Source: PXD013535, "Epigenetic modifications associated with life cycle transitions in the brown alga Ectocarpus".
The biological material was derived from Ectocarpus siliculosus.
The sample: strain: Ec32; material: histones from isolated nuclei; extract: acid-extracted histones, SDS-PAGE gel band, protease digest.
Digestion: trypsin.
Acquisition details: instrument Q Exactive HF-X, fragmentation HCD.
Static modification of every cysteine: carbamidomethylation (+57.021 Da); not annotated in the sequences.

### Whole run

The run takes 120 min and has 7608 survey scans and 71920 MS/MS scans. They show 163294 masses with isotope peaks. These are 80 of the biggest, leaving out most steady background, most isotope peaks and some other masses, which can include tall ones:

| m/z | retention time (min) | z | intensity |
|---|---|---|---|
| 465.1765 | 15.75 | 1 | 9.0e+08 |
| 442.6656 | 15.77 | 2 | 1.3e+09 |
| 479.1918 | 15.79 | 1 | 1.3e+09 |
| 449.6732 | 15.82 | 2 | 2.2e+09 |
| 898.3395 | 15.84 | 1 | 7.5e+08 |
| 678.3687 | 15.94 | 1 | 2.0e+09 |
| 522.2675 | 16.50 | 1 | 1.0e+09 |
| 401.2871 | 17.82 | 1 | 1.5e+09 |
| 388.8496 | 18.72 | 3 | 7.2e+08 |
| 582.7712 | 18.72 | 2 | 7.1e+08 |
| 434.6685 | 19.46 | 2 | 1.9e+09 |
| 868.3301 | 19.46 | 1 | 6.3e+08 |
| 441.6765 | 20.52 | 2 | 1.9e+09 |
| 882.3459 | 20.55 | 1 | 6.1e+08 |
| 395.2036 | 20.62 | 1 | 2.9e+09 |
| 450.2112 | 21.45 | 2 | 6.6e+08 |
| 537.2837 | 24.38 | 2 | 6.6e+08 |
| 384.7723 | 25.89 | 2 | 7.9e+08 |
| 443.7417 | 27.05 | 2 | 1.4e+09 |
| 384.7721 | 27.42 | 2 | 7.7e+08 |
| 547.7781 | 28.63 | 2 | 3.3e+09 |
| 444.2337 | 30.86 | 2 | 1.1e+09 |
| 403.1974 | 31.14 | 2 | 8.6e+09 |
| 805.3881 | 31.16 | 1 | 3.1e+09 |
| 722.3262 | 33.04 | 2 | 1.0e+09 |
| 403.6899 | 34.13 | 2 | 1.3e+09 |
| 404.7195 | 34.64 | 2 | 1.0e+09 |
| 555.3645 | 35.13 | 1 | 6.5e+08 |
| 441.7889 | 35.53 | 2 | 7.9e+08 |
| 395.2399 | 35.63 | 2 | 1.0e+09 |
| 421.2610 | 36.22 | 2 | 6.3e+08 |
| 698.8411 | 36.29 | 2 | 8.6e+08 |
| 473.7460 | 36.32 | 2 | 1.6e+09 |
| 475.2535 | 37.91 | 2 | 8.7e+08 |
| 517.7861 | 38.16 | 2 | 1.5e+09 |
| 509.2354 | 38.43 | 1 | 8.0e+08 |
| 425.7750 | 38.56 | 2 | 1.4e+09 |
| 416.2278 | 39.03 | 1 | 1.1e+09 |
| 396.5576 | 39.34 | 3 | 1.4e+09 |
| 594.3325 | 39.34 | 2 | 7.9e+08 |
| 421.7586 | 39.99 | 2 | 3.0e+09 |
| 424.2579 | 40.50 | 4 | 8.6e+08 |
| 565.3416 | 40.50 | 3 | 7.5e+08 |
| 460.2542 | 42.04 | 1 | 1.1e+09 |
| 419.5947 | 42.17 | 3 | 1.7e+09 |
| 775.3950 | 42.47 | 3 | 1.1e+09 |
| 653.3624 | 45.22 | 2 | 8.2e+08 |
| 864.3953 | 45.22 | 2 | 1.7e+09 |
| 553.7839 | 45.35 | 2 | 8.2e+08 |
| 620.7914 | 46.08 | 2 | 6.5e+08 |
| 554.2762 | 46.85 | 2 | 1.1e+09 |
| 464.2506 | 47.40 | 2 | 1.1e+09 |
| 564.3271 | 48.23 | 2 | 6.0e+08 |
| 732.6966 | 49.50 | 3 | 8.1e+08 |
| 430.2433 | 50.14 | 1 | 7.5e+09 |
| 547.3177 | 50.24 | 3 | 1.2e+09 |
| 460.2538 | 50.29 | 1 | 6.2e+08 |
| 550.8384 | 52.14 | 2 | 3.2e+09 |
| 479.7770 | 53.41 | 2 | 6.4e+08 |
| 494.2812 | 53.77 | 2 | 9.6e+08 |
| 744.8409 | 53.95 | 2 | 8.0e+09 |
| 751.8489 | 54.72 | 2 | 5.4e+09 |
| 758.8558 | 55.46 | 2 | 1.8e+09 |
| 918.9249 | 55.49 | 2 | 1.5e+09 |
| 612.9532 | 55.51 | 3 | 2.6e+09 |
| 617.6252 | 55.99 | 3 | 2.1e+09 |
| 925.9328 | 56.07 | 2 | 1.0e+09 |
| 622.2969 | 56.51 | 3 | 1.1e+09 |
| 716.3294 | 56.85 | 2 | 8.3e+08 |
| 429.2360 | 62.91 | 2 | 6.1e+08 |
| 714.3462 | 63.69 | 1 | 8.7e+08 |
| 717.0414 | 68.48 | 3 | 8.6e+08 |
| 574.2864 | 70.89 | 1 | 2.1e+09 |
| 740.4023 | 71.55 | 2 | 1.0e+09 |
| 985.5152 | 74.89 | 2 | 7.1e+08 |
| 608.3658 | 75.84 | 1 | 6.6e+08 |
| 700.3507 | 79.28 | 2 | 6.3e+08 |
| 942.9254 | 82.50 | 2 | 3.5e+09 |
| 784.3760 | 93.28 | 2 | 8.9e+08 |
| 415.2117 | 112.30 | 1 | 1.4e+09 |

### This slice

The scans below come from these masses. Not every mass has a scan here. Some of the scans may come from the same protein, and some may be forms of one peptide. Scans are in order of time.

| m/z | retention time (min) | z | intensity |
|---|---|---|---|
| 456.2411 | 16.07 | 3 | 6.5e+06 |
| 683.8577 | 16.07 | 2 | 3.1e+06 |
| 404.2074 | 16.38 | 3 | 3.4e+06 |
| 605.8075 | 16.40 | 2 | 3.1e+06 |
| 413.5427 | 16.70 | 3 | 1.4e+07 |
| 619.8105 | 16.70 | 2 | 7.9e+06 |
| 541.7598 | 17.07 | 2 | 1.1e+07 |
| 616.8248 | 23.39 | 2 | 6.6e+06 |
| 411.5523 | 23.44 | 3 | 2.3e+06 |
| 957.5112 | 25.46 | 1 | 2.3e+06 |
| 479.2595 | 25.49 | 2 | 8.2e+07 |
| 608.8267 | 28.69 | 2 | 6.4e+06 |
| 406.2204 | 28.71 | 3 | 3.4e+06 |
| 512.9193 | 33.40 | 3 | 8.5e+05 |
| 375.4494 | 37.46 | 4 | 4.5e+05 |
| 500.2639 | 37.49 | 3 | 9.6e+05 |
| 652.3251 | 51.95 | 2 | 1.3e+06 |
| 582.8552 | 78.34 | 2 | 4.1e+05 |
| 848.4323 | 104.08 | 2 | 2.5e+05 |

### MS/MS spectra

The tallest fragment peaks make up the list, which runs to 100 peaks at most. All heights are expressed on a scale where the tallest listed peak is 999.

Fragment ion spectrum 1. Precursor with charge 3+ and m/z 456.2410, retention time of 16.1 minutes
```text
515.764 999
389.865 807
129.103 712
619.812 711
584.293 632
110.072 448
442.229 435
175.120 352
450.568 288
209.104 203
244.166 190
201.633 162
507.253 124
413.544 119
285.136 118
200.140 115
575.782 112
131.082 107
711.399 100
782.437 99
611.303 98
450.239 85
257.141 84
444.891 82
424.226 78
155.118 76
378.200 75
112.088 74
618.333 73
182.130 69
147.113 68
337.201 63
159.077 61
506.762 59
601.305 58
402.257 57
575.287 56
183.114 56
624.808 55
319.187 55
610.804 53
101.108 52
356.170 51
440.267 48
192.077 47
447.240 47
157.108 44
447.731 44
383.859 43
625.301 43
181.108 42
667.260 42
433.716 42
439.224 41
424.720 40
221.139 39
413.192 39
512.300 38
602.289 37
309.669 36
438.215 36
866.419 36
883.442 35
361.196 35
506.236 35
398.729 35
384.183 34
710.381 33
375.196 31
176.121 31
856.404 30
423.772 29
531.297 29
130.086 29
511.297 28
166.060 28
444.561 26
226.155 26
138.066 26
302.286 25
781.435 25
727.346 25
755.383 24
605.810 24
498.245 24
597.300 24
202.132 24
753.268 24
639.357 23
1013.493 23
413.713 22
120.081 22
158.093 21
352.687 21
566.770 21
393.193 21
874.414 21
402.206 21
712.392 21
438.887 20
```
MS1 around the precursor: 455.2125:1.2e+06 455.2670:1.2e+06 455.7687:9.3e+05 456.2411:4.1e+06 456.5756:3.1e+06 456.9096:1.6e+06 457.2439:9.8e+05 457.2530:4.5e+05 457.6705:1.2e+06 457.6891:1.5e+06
Match: KAHFGAHSEARR
Assignment confidence: very strong
Peak identities: a_1 at 101.108 | imm. H at 110.072 | imm. R-NH3 at 112.088 | imm. F at 120.081 | y_1-H2O at 157.108 | y_1-NH3 at 158.093 | y_1 at 175.120 | y_1 iso1 at 176.121 | internal AH-CO at 181.108 | b_2-H2O at 182.130 | b_2-NH3 at 183.114 | b_2 at 200.140 | y_3++ at 201.633 | y_3++ iso1 at 202.132 | internal AH at 209.104 | internal HF-CO at 257.141 | internal HF at 285.136 | y_5++ at 309.669 | b_3-H2O at 319.187 | b_3 at 337.201 | internal AHF at 356.170 | b_7++ at 375.196 | y_6++ at 378.200 | y_10+++ at 389.865 | y_3 at 402.257 | internal AHFG at 413.192 | y_11+++ at 413.544 | y_7++ at 413.713 | y_8-NH3++ at 433.716 | y_8++ at 442.229 | parent-H2O+++ at 450.239 | parent-NH3+++ at 450.568 | y_9-H2O++ at 506.762 | y_9-NH3++ at 507.253 | y_9++ at 515.764 | y_4 at 531.297 | y_10-H2O++ at 575.287 | y_10-NH3++ at 575.782 | y_10++ at 584.293 | y_5-NH3 at 601.305 | y_11-H2O++ at 610.804 | y_11-NH3++ at 611.303 | y_5 at 618.333 | y_11++ at 619.812 | y_6 at 755.383 | y_8-NH3 at 866.419 | y_8 at 883.442 | y_9-NH3 at 1013.493

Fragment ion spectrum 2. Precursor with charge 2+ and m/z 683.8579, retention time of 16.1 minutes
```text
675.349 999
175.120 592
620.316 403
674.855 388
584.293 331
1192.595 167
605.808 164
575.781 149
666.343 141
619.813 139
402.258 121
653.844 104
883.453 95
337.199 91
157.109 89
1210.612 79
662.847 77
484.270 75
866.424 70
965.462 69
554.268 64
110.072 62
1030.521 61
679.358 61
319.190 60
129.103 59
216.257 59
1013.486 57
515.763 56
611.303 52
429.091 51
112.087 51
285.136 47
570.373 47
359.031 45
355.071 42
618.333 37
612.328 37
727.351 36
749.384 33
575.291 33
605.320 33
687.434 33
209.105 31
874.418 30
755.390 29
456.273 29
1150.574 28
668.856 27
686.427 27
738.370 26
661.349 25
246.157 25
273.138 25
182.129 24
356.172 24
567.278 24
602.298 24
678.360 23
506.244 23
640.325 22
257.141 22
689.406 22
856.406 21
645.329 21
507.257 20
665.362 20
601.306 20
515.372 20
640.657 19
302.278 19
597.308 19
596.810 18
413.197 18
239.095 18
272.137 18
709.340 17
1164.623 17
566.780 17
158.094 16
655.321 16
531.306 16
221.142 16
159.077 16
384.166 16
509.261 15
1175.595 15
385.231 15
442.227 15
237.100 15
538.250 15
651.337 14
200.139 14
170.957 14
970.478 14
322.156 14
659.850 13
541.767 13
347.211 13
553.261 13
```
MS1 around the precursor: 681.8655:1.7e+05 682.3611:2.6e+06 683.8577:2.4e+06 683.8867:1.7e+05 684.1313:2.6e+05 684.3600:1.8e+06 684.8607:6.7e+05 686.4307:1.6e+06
The same neutral mass as scan 1, in a different charge state and at about the same time. Shared peaks include that scan's y_4, y_5, y_6, y_8, y_8++, y_9++, y_10++ and y_11++.
Match: KAHFGAHSEARR
Assignment confidence: very strong
Peak identities: imm. H at 110.072 | imm. R-NH3 at 112.087 | y_1-H2O at 157.109 | y_1-NH3 at 158.094 | y_1 at 175.120 | b_2-H2O at 182.129 | b_2 at 200.139 | internal AH at 209.105 | internal HF-CO at 257.141 | internal HF at 285.136 | b_3-H2O at 319.190 | b_3 at 337.199 | internal AHF at 356.172 | y_3-NH3 at 385.231 | y_3 at 402.258 | internal AHFG at 413.197 | y_8++ at 442.227 | a_4 at 456.273 | b_4 at 484.270 | y_9-NH3++ at 507.257 | y_9++ at 515.763 | y_4 at 531.306 | y_10-H2O++ at 575.291 | y_10-NH3++ at 575.781 | y_10++ at 584.293 | b_11++ at 596.810 | b_11++ iso1 at 597.308 | y_5-NH3 at 601.306 | y_11-NH3++ at 611.303 | b_6 at 612.328 | y_5 at 618.333 | y_11++ at 619.813 | parent-H2O++ at 674.855 | parent-NH3++ at 675.349 | y_6-NH3 at 738.370 | b_7 at 749.384 | y_6 at 755.390 | y_8-NH3 at 866.424 | y_8 at 883.453 | b_9 at 965.462 | y_9-NH3 at 1013.486 | y_9 at 1030.521 | b_11 at 1192.595

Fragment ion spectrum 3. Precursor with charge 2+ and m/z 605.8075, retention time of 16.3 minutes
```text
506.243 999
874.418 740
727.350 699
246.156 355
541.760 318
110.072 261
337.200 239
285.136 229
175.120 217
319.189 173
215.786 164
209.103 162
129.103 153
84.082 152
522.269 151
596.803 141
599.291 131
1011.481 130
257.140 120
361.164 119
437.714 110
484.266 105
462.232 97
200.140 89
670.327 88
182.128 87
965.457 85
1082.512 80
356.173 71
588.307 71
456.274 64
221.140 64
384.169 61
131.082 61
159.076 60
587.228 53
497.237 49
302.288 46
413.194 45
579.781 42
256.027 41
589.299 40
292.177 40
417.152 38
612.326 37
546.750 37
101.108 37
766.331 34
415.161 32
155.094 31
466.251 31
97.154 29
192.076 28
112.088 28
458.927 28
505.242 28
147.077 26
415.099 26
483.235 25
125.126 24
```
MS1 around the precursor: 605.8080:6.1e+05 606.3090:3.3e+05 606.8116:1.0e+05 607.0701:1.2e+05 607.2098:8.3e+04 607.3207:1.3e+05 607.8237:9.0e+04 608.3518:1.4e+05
Compared with scan 1, this peptide measures about 156.10 Da lighter. Shared peaks include that scan's b_2, b_3 and y_1. Moved by the same mass, divided by the ion's charge: scan 1's y_3 to 246.156 (y_2 here), y_5 to 462.232 (y_4 here), y_6 to 599.291 (y_5 here), y_8 to 727.350 (y_7 here), y_9++ to 437.714 (y_8++ here).
Match: KAHFGAHSEAR
Assignment confidence: very strong
Peak identities: imm. K-NH3 at 84.082 | a_1 at 101.108 | imm. H at 110.072 | imm. R-NH3 at 112.088 | y_1 at 175.120 | b_2-H2O at 182.128 | b_2 at 200.140 | internal AH at 209.103 | y_2 at 246.156 | internal HF-CO at 257.140 | internal HF at 285.136 | b_3-H2O at 319.189 | b_3 at 337.200 | internal AHF at 356.173 | internal AHFG at 413.194 | y_8++ at 437.714 | a_4 at 456.274 | y_4 at 462.232 | b_9++ at 483.235 | b_4 at 484.266 | y_9-H2O++ at 497.237 | y_9++ at 506.243 | y_10++ at 541.760 | parent-H2O++ at 596.803 | y_5 at 599.291 | b_6 at 612.326 | y_6 at 670.327 | y_7 at 727.350 | y_8 at 874.418 | b_9 at 965.457 | y_9 at 1011.481 | y_10 at 1082.512

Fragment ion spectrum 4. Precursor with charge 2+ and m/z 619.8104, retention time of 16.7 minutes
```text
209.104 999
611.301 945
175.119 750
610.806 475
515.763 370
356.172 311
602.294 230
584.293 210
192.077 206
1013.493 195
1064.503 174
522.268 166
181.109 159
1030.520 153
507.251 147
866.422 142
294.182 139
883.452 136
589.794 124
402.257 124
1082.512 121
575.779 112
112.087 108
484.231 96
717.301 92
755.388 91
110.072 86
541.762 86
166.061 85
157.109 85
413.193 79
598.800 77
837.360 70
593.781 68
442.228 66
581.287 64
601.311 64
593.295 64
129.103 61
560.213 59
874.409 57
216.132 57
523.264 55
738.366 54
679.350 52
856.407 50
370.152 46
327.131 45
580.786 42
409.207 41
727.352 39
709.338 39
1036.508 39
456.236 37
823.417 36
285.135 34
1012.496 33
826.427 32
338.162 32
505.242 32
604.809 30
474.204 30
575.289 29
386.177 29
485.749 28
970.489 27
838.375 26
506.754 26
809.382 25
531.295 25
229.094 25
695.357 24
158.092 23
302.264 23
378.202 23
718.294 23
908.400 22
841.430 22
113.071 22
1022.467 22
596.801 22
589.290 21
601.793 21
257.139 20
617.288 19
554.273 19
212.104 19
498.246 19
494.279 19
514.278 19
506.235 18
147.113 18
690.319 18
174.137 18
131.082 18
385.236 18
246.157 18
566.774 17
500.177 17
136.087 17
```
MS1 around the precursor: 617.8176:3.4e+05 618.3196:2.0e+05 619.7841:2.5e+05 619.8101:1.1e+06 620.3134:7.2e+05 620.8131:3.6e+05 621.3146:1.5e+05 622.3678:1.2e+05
Compared with scan 1, the neutral mass is about 128.09 Da lighter. The peaks in common include that scan's y_3, y_4, y_6, y_6++, y_8, y_8++, y_9++ and y_10++. Shifted by that mass: that scan's b_3 to 209.104 (b_2 here).
Match: AHFGAHSEARR
Assignment confidence: very strong
Peak identities: imm. H at 110.072 | imm. R-NH3 at 112.087 | y_1-H2O at 157.109 | y_1-NH3 at 158.092 | y_1 at 175.119 | a_2 at 181.109 | b_2 at 209.104 | internal HF-CO at 257.139 | internal HF at 285.135 | b_3-H2O at 338.162 | b_3 at 356.172 | y_6++ at 378.202 | y_3 at 402.257 | b_4 at 413.193 | y_8++ at 442.228 | a_5 at 456.236 | b_5 at 484.231 | y_9-H2O++ at 506.754 | y_9-NH3++ at 507.251 | y_4-NH3 at 514.278 | y_9++ at 515.763 | y_4 at 531.295 | y_10-H2O++ at 575.289 | y_10-NH3++ at 575.779 | y_10++ at 584.293 | y_5-NH3 at 601.311 | parent-H2O++ at 610.806 | parent-NH3++ at 611.301 | y_6-NH3 at 738.366 | y_6 at 755.388 | y_7 at 826.427 | b_8 at 837.360 | y_8-NH3 at 866.422 | y_8 at 883.452 | b_9 at 908.400 | y_9-NH3 at 1013.493 | y_9 at 1030.520 | a_10 at 1036.508 | b_10 at 1064.503

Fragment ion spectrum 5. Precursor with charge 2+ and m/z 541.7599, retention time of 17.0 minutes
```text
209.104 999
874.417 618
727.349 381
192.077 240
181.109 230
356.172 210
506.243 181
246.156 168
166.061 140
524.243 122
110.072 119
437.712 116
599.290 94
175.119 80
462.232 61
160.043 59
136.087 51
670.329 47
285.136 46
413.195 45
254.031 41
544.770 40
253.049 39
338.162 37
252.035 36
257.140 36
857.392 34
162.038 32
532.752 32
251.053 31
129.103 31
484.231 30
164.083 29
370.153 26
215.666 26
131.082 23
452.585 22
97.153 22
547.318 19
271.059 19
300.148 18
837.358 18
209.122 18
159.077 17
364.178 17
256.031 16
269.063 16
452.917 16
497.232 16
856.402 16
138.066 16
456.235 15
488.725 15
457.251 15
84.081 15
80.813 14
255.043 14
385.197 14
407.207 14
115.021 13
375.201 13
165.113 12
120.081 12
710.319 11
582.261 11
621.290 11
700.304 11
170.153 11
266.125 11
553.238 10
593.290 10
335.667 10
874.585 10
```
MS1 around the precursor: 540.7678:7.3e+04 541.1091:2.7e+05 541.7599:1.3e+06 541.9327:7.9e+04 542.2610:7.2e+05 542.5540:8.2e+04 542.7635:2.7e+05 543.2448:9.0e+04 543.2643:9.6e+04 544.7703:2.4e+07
Compared with scan 3, this peptide measures about 128.10 Da lighter. The peaks in common include that scan's y_2, y_4, y_5, y_6, y_7, y_8, y_8++ and y_9++. Moved by the same mass: scan 3's b_3 to 209.104 (b_2 here), b_4 to 356.172 (b_3 here), b_6 to 484.231 (b_5 here), b_9 to 837.358 (b_8 here).
Match: AHFGAHSEAR
Assignment confidence: very strong
Peak identities: imm. H at 110.072 | imm. F at 120.081 | y_1 at 175.119 | a_2 at 181.109 | b_2 at 209.104 | y_2 at 246.156 | internal HF-CO at 257.140 | internal GAH at 266.125 | internal HF at 285.136 | y_5++ at 300.148 | y_6++ at 335.667 | b_3-H2O at 338.162 | b_3 at 356.172 | y_7++ at 364.178 | y_3 at 375.201 | a_4 at 385.197 | b_4 at 413.195 | y_8++ at 437.712 | a_5 at 456.235 | y_4 at 462.232 | b_5 at 484.231 | y_9-H2O++ at 497.232 | y_9++ at 506.243 | parent-H2O++ at 532.752 | y_5-NH3 at 582.261 | y_5 at 599.290 | b_6 at 621.290 | y_6 at 670.329 | y_7-NH3 at 710.319 | y_7 at 727.349 | b_8 at 837.358 | y_8-H2O at 856.402 | y_8-NH3 at 857.392 | y_8 at 874.417

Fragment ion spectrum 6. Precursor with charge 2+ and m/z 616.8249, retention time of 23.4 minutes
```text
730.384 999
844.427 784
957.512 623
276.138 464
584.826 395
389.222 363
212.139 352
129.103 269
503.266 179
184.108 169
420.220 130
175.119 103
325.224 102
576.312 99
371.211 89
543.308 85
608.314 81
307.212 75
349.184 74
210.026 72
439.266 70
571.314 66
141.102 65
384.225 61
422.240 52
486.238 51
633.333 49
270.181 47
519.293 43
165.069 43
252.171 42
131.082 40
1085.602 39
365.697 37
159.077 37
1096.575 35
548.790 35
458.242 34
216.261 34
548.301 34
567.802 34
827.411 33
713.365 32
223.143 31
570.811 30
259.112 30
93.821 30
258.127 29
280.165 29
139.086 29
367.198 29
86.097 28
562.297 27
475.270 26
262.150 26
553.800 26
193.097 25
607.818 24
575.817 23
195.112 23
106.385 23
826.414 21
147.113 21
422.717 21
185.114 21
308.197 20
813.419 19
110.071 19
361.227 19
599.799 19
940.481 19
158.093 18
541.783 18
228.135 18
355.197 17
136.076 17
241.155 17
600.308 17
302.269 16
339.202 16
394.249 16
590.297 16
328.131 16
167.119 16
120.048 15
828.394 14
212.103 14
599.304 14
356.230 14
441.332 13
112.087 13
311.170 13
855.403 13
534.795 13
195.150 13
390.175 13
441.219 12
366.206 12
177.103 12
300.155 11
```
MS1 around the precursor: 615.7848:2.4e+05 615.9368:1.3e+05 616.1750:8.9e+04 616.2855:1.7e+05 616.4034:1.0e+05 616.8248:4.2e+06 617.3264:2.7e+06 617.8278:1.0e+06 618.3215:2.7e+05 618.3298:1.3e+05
Match: M[+15.9949]KLNPNVASSR
Assignment confidence: very strong
Peak identities: imm. L/I at 86.097 | imm. R-NH3 at 112.087 | a_1 at 120.048 | internal AS-CO at 131.082 | y_1-NH3 at 158.093 | internal AS at 159.077 | y_1 at 175.119 | internal NP-CO at 184.108 | internal NP at 212.103 | b_2-CH4SO at 212.139 | internal LN at 228.135 | b_2-H2O at 258.127 | b_2-NH3 at 259.112 | y_2 at 262.150 | b_2 at 276.138 | internal PNV at 311.170 | b_3-CH4SO at 325.224 | y_3 at 349.184 | internal KLN at 356.230 | a_3 at 361.227 | y_7++ at 365.697 | b_3-H2O at 371.211 | b_3 at 389.222 | y_4 at 420.220 | y_8++ at 422.717 | b_4-CH4SO at 439.266 | a_4 at 475.270 | b_4-NH3 at 486.238 | b_4 at 503.266 | y_5 at 519.293 | y_10-NH3++ at 534.795 | y_10++ at 543.308 | parent-CH4SO++ at 584.826 | parent-H2O++ at 607.818 | parent-NH3++ at 608.314 | y_6 at 633.333 | y_7-NH3 at 713.365 | y_7 at 730.384 | y_8-H2O at 826.414 | y_8 at 844.427 | y_9-NH3 at 940.481 | y_9 at 957.512 | y_10 at 1085.602

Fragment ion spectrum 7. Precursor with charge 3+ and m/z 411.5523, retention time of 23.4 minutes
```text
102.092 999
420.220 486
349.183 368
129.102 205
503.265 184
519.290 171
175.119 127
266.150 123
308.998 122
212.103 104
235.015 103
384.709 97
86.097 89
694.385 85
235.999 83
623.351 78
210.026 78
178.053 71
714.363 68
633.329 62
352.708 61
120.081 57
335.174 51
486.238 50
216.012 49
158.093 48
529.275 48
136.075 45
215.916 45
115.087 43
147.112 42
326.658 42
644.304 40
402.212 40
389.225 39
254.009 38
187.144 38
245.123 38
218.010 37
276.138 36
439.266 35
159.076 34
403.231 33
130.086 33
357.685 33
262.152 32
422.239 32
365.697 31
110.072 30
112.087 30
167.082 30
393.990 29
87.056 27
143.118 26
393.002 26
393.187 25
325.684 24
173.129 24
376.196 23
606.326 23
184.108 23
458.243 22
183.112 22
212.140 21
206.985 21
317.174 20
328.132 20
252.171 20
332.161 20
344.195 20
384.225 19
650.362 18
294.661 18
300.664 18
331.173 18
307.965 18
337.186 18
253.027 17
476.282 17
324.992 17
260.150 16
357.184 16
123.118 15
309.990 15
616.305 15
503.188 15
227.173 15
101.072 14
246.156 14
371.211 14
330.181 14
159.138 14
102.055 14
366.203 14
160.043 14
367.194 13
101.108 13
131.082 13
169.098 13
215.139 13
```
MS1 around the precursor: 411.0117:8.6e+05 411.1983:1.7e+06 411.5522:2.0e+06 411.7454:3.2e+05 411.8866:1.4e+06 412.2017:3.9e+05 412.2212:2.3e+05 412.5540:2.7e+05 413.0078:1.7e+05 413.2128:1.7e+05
The same neutral mass as scan 6, in a different charge state and at about the same time. Shared peaks include scan 6's b_4, y_1, y_2, y_3, y_4, y_5, y_6 and y_7++.
Match: M[+15.9949]KLNPNVASSR
Assignment confidence: very strong
Peak identities: imm. L/I at 86.097 | imm. N at 87.056 | imm. K at 101.108 | imm. R-NH3 at 112.087 | y_1-NH3 at 158.093 | y_1 at 175.119 | b_2-CH4SO at 212.140 | y_2-NH3 at 245.123 | y_5++ at 260.150 | y_2 at 262.152 | b_2 at 276.138 | b_5++ at 300.664 | y_6++ at 317.174 | y_3-H2O at 331.173 | y_3-NH3 at 332.161 | y_3 at 349.183 | y_7-NH3++ at 357.184 | b_6++ at 357.685 | y_7++ at 365.697 | b_3-H2O at 371.211 | b_3 at 389.225 | y_4-H2O at 402.212 | y_4 at 420.220 | b_4-CH4SO at 439.266 | b_4-NH3 at 486.238 | b_4 at 503.265 | y_5 at 519.290 | y_6-NH3 at 616.305 | y_6 at 633.329 | b_6-CH4SO at 650.362 | b_6 at 714.363

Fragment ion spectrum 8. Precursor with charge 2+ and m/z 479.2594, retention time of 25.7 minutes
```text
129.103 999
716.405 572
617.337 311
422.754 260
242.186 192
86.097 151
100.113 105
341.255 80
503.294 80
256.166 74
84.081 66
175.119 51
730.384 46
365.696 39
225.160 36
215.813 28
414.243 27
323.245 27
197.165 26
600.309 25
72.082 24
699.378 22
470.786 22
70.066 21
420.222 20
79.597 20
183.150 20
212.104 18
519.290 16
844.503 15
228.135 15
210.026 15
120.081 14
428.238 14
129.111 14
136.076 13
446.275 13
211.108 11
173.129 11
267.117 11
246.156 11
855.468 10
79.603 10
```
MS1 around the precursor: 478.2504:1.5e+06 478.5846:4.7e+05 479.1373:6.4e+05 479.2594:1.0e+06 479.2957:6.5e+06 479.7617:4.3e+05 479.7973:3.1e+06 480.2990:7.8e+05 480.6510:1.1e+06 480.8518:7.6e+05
Relative to scan 7, this peptide measures about 275.13 Da lighter. Shared peaks include scan 7's y_1, y_4, y_5 and y_7++. Moved by the same mass: that scan's b_4 to 228.135 (b_2 here).
Match: LNPNVASSR
Assignment confidence: strong
Peak identities: imm. P at 70.066 | imm. V at 72.082 | imm. L/I at 86.097 | y_1 at 175.119 | b_2-NH3 at 211.108 | b_2 at 228.135 | y_7++ at 365.696 | y_4 at 420.222 | y_5 at 519.290 | y_7 at 730.384

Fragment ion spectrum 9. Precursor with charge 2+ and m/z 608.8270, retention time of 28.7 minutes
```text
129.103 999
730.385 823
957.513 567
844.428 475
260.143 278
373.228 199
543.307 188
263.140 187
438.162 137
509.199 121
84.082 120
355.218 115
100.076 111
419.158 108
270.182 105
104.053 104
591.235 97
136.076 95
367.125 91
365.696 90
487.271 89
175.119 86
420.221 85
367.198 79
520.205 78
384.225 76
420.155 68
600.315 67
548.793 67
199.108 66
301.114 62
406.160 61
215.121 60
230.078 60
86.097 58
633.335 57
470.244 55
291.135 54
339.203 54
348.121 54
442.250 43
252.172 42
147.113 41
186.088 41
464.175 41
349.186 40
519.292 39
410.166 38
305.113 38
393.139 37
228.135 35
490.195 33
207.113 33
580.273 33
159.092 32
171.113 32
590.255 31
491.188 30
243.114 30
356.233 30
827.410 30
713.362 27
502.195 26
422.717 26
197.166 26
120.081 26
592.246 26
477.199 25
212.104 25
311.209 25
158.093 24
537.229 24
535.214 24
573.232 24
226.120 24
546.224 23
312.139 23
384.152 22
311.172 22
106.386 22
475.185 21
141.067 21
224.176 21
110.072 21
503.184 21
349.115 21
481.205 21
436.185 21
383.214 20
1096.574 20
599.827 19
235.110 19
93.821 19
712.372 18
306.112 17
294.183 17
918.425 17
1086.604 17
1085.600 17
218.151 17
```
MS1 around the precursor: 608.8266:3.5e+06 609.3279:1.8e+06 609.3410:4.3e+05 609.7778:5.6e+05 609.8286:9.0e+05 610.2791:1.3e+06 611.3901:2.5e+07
Against scan 7, the neutral mass is about 16.00 Da lighter. Shared peaks include scan 7's y_1, y_3, y_4, y_5, y_6 and y_7++. Shifted by that mass: that scan's b_2 to 260.143, b_3 to 373.228, b_4 to 487.271.
Match: MKLNPNVASSR
Assignment confidence: very strong
Peak identities: imm. K-NH3 at 84.082 | imm. L/I at 86.097 | imm. M at 104.053 | y_1-NH3 at 158.093 | internal VA at 171.113 | y_1 at 175.119 | internal NP at 212.104 | internal LN at 228.135 | b_2-NH3 at 243.114 | b_2 at 260.143 | internal PNV at 311.172 | y_3 at 349.186 | b_3-H2O at 355.218 | y_7++ at 365.696 | b_3 at 373.228 | y_4 at 420.221 | y_8++ at 422.717 | b_4-NH3 at 470.244 | b_4 at 487.271 | y_5 at 519.292 | y_10++ at 543.307 | parent-H2O++ at 599.827 | parent-NH3++ at 600.315 | y_6 at 633.335 | y_7-H2O at 712.372 | y_7-NH3 at 713.362 | y_7 at 730.385 | y_8-NH3 at 827.410 | y_8 at 844.428 | y_9 at 957.513 | y_10 at 1085.600 | y_10 iso1 at 1086.604

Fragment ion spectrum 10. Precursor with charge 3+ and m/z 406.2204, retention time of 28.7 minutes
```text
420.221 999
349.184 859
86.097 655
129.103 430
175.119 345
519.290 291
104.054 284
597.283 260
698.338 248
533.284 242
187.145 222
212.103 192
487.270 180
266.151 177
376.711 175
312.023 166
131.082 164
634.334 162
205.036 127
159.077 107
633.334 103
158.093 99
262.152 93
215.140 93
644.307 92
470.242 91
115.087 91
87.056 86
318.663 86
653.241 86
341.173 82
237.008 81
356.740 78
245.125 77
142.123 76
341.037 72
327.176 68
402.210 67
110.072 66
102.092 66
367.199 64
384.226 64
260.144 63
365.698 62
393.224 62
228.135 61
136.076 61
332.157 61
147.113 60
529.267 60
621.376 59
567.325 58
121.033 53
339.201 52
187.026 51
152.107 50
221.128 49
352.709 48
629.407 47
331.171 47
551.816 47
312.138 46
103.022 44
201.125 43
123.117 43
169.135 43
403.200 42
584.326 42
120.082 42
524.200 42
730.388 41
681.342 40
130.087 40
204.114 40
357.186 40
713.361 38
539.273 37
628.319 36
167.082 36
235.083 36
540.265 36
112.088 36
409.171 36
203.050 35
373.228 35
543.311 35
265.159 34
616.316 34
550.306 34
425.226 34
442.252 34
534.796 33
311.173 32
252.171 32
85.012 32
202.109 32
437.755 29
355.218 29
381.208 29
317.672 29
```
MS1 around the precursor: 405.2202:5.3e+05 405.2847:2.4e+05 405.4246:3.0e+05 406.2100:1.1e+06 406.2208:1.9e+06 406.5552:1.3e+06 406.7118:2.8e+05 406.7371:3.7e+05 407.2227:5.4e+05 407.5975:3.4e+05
Same neutral mass as scan 9, at another charge and at about the same time. Recurring here: that scan's y_1, y_3, y_4, y_5, y_6, y_7, y_7++ and y_10++.
Match: MKLNPNVASSR
Assignment confidence: very strong
Peak identities: imm. L/I at 86.097 | imm. N at 87.056 | imm. M at 104.054 | imm. R-NH3 at 112.088 | internal AS-CO at 131.082 | y_1-NH3 at 158.093 | internal AS at 159.077 | y_1 at 175.119 | internal NP at 212.103 | internal LN at 228.135 | y_2-NH3 at 245.125 | b_2 at 260.144 | y_2 at 262.152 | internal PNV at 311.173 | y_3-H2O at 331.171 | y_3-NH3 at 332.157 | b_6-NH3++ at 341.173 | y_3 at 349.184 | b_3-H2O at 355.218 | y_7-NH3++ at 357.186 | y_7++ at 365.698 | b_3 at 373.228 | y_4-H2O at 402.210 | y_4-NH3 at 403.200 | y_4 at 420.221 | b_4-NH3 at 470.242 | b_4 at 487.270 | y_5 at 519.290 | y_10-NH3++ at 534.796 | y_10++ at 543.311 | b_5 at 584.326 | y_6 at 633.334 | b_6-NH3 at 681.342 | y_7-NH3 at 713.361 | y_7 at 730.388

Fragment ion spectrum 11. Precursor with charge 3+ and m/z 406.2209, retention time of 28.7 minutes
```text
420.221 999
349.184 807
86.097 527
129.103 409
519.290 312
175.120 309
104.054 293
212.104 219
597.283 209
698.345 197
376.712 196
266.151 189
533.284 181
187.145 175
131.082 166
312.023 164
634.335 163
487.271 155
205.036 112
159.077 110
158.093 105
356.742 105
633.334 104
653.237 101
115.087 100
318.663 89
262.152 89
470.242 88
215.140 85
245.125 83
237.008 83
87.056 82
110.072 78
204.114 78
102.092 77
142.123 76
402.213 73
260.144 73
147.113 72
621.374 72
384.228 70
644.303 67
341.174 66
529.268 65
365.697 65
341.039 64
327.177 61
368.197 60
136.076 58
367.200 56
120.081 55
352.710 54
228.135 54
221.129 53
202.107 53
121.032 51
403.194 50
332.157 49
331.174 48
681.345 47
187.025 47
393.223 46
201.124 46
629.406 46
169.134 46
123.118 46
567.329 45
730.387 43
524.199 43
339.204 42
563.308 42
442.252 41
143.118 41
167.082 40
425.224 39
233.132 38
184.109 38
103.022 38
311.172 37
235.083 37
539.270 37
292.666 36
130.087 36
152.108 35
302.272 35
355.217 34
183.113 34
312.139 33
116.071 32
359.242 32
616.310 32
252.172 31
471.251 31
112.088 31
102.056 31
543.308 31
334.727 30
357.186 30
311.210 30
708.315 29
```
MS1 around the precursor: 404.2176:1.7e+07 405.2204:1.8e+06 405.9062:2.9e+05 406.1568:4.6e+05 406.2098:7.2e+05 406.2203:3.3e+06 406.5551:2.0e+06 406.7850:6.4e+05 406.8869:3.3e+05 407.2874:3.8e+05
Same neutral mass as scan 9, at another charge and at about the same time. The peaks in common include scan 9's y_1, y_3, y_4, y_5, y_6, y_7, y_7++ and y_10++.
Match: MKLNPNVASSR
Assignment confidence: very strong
Peak identities: imm. L/I at 86.097 | imm. N at 87.056 | imm. M at 104.054 | imm. R-NH3 at 112.088 | internal AS-CO at 131.082 | y_1-NH3 at 158.093 | internal AS at 159.077 | y_1 at 175.120 | internal NP-CO at 184.109 | internal NP at 212.104 | internal LN at 228.135 | y_2-NH3 at 245.125 | b_2 at 260.144 | y_2 at 262.152 | b_5++ at 292.666 | internal PNV at 311.172 | y_3-H2O at 331.174 | y_3-NH3 at 332.157 | b_6-NH3++ at 341.174 | y_3 at 349.184 | b_3-H2O at 355.217 | y_7-NH3++ at 357.186 | y_7++ at 365.697 | y_4-H2O at 402.213 | y_4-NH3 at 403.194 | y_4 at 420.221 | b_4-NH3 at 470.242 | b_4 at 487.271 | y_5 at 519.290 | y_10++ at 543.308 | y_6-NH3 at 616.310 | y_6 at 633.334 | b_6-NH3 at 681.345 | y_7 at 730.387

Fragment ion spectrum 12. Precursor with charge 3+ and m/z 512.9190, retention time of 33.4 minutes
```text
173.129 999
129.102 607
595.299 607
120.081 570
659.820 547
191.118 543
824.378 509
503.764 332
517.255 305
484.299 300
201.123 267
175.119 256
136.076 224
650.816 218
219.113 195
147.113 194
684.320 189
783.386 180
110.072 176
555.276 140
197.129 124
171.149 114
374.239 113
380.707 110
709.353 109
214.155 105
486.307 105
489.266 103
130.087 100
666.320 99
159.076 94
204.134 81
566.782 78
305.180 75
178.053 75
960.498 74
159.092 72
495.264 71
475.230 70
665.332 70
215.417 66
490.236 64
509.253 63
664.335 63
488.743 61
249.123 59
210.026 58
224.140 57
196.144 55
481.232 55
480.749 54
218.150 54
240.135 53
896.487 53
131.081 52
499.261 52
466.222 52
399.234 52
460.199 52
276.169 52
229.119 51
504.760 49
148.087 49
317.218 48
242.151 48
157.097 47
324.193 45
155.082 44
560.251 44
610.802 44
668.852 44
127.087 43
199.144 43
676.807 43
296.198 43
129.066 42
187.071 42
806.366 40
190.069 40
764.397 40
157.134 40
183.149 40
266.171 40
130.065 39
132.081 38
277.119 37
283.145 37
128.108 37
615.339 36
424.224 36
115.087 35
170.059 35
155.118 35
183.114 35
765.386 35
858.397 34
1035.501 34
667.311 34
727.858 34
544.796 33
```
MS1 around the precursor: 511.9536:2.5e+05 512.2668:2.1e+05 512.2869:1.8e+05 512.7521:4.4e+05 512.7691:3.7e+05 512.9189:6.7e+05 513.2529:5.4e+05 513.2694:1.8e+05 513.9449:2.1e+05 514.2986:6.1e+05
Match: AFEGVGTDNDRVTR
Assignment confidence: very strong
Peak identities: imm. F at 120.081 | y_1 at 175.119 | a_2 at 191.118 | b_2 at 219.113 | y_4++ at 266.171 | y_2 at 276.169 | y_6++ at 380.707 | y_8++ at 488.743 | y_9++ at 517.255 | y_10++ at 566.782 | y_11++ at 595.299 | y_12-H2O++ at 650.816 | y_12++ at 659.820 | y_7-NH3 at 858.397

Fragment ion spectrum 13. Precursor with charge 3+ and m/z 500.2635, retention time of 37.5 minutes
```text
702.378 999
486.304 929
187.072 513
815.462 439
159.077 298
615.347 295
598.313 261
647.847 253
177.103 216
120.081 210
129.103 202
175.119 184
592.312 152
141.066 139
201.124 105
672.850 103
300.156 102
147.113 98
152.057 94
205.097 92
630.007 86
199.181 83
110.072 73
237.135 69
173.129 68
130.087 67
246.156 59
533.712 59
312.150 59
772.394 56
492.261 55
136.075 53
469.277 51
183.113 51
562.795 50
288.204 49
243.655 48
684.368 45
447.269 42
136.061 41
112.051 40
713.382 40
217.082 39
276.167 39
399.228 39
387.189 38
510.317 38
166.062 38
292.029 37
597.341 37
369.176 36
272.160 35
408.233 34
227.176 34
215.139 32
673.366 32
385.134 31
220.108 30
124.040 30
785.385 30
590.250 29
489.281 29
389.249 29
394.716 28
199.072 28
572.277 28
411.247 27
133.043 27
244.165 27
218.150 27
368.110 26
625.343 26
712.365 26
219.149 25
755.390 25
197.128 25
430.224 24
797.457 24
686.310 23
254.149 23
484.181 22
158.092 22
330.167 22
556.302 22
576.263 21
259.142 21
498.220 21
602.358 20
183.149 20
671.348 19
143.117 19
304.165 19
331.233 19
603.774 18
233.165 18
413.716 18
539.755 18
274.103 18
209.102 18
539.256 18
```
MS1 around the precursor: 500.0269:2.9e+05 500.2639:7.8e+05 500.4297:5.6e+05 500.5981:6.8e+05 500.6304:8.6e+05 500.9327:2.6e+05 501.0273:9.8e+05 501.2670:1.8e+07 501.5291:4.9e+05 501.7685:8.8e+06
Match: GFVAERDVDVVHR
Assignment confidence: very strong
Peak identities: imm. H at 110.072 | imm. F at 120.081 | y_1-NH3 at 158.092 | y_1 at 175.119 | a_2 at 177.103 | b_2 at 205.097 | b_3 at 304.165 | y_3 at 411.247 | y_4 at 510.317 | y_9++ at 562.795 | y_10++ at 598.313 | y_5 at 625.343 | y_11++ at 647.847

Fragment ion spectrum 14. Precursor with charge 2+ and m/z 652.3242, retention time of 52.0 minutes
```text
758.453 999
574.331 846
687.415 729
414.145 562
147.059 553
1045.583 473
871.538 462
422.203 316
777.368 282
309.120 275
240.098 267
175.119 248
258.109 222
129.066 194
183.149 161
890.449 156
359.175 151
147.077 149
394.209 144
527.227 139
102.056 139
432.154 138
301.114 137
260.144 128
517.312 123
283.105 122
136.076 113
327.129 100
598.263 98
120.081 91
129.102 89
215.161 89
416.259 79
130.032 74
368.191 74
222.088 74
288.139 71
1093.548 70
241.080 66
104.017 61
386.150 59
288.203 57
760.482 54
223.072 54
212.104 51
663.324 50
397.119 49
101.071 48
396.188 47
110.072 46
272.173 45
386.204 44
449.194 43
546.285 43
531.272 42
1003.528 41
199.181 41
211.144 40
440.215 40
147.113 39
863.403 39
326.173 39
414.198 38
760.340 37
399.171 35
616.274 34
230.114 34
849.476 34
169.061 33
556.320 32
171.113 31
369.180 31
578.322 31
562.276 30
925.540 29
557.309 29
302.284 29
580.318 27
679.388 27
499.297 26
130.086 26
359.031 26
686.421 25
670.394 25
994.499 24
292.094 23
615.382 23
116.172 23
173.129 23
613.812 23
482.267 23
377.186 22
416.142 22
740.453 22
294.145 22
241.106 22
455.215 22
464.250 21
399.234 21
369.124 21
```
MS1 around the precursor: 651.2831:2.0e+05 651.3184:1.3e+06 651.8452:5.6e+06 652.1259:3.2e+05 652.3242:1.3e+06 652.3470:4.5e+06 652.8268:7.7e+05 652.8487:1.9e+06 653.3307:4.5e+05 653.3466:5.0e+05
Match: EGNLINTLCNR
Assignment confidence: strong
Peak identities: a_1 at 102.056 | b_2-H2O at 169.061 | y_1 at 175.119 | b_3-H2O at 283.105 | b_3 at 301.114 | a_4 at 386.204 | b_4-H2O at 396.188 | b_4 at 414.198 | y_3 at 449.194 | y_4 at 562.276 | y_5 at 663.324 | y_6-NH3 at 760.340 | y_6 at 777.368 | y_7 at 890.449 | y_8 at 1003.528

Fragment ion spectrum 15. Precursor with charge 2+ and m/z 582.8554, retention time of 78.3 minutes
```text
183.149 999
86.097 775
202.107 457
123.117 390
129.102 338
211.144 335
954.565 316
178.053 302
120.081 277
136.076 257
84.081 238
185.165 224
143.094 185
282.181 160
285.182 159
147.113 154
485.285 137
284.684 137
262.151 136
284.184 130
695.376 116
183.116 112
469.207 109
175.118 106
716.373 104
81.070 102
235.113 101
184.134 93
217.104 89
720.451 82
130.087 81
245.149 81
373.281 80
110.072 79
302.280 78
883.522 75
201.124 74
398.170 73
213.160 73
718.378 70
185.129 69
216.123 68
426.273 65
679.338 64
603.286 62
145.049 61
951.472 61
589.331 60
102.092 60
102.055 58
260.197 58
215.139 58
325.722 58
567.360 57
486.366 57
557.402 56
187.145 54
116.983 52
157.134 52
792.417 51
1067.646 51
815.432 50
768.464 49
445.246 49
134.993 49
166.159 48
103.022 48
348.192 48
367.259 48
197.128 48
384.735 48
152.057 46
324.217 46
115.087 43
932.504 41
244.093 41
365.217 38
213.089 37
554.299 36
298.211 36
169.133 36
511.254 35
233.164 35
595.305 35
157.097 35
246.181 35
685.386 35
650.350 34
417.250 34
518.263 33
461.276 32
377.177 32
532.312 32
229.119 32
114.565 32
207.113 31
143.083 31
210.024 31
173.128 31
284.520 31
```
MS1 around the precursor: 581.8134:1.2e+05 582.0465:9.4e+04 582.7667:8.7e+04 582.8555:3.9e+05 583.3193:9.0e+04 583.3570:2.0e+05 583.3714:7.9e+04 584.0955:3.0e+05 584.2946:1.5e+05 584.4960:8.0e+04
Match: PIAYYALLLK
Assignment confidence: very strong
Peak identities: imm. K-NH3 at 84.081 | imm. L/I at 86.097 | y_1-H2O at 129.102 | y_1-NH3 at 130.087 | imm. Y at 136.076 | y_1 at 147.113 | a_2 at 183.149 | b_2 at 211.144 | y_2 at 260.197 | b_3 at 282.181 | internal ALL at 298.211 | internal IAY at 348.192 | y_3 at 373.281 | internal AYY at 398.170 | a_4 at 417.250 | b_4 at 445.246 | internal YALL at 461.276 | internal AYYA at 469.207 | y_4 at 486.366 | internal IAYY at 511.254 | y_5 at 557.402 | y_7 at 883.522 | y_8 at 954.565 | y_9 at 1067.646

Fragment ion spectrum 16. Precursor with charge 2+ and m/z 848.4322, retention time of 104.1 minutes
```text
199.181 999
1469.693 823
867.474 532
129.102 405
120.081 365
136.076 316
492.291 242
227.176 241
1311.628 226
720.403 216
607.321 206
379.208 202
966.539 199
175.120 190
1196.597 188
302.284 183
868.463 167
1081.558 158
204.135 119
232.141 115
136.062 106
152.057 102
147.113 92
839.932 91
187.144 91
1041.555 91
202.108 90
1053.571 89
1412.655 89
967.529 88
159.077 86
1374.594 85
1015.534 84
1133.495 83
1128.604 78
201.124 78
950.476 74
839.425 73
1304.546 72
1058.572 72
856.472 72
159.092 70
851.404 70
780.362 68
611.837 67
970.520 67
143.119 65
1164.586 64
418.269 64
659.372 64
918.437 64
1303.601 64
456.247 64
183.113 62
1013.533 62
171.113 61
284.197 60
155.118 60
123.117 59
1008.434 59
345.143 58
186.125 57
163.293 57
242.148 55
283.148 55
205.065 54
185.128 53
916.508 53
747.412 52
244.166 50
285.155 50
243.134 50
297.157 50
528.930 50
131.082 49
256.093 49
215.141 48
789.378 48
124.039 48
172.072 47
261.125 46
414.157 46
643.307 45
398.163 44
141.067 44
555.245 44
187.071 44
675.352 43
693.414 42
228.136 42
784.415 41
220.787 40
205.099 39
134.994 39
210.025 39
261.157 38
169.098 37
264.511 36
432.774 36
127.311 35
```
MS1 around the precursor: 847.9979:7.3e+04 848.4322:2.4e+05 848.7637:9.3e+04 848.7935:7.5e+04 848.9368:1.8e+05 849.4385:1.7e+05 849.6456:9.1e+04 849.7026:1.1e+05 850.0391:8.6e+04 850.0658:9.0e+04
Match: LIGTDDDVFLDIFGR
Assignment confidence: very strong
Peak identities: imm. F at 120.081 | internal GT-CO at 131.082 | internal GT-H2O at 141.067 | internal IG-CO at 143.119 | internal GT at 159.077 | internal IG at 171.113 | y_1 at 175.120 | a_2 at 199.181 | internal FG at 205.099 | b_2 at 227.176 | y_2 at 232.141 | b_3 at 284.197 | y_3 at 379.208 | y_4 at 492.291 | y_5 at 607.321 | y_6 at 720.403 | parent-H2O++ at 839.425 | parent-NH3++ at 839.932 | y_7 at 867.474 | y_8 at 966.539 | y_9 at 1081.558 | y_10 at 1196.597 | y_11 at 1311.628 | y_12 at 1412.655 | y_13 at 1469.693

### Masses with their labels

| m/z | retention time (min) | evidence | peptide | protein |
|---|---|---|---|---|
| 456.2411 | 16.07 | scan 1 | KAHFGAHSEARR | 50S ribosomal protein L24, chloroplastic (D7G8N0) |
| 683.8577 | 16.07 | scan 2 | KAHFGAHSEARR | 50S ribosomal protein L24, chloroplastic (D7G8N0) |
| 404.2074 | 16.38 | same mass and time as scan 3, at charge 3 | KAHFGAHSEAR | 50S ribosomal protein L24, chloroplastic (D7G8N0) |
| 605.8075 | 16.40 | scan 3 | KAHFGAHSEAR | 50S ribosomal protein L24, chloroplastic (D7G8N0) |
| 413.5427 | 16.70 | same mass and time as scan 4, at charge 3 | AHFGAHSEARR | 50S ribosomal protein L24, chloroplastic (D7G8N0) |
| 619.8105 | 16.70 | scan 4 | AHFGAHSEARR | 50S ribosomal protein L24, chloroplastic (D7G8N0) |
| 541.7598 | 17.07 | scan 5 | AHFGAHSEAR | 50S ribosomal protein L24, chloroplastic (D7G8N0) |
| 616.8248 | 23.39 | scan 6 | M[+15.9949]KLNPNVASSR | 50S ribosomal protein L24, chloroplastic (D7G8N0) |
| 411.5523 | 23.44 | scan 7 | M[+15.9949]KLNPNVASSR | 50S ribosomal protein L24, chloroplastic (D7G8N0) |
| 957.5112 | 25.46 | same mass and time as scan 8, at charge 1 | LNPNVASSR | 50S ribosomal protein L24, chloroplastic (D7G8N0) |
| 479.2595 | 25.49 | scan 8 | LNPNVASSR | 50S ribosomal protein L24, chloroplastic (D7G8N0) |
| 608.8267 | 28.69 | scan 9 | MKLNPNVASSR | 50S ribosomal protein L24, chloroplastic (D7G8N0) |
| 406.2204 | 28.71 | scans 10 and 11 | MKLNPNVASSR | 50S ribosomal protein L24, chloroplastic (D7G8N0) |
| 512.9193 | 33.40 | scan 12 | AFEGVGTDNDRVTR | Annexin (D7FJE4) |
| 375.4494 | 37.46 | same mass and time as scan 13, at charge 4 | GFVAERDVDVVHR | Annexin (D7FJE4) |
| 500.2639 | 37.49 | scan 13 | GFVAERDVDVVHR | Annexin (D7FJE4) |
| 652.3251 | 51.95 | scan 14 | EGNLINTLCNR | Annexin (D7FJE4) |
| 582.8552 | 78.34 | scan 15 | PIAYYALLLK | Annexin (D7FJE4) |
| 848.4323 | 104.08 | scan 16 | LIGTDDDVFLDIFGR | Annexin (D7FJE4) |

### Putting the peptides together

- Scans 1, 2, 3, 4, 5, 6, 7, 8, 9, 10 and 11: 6 peptides of 50S ribosomal protein L24, chloroplastic (Esi_0091_0005, D7G8N0). These scans cover residues 27-37 and 42-53 of its 171 residues.
- Scans 12, 13, 14, 15 and 16: 5 peptides of Annexin (Esi_0133_0048, D7FJE4). These scans cover residues 32-44, 53-63, 205-219, 275-288 and 604-613 of its 776 residues.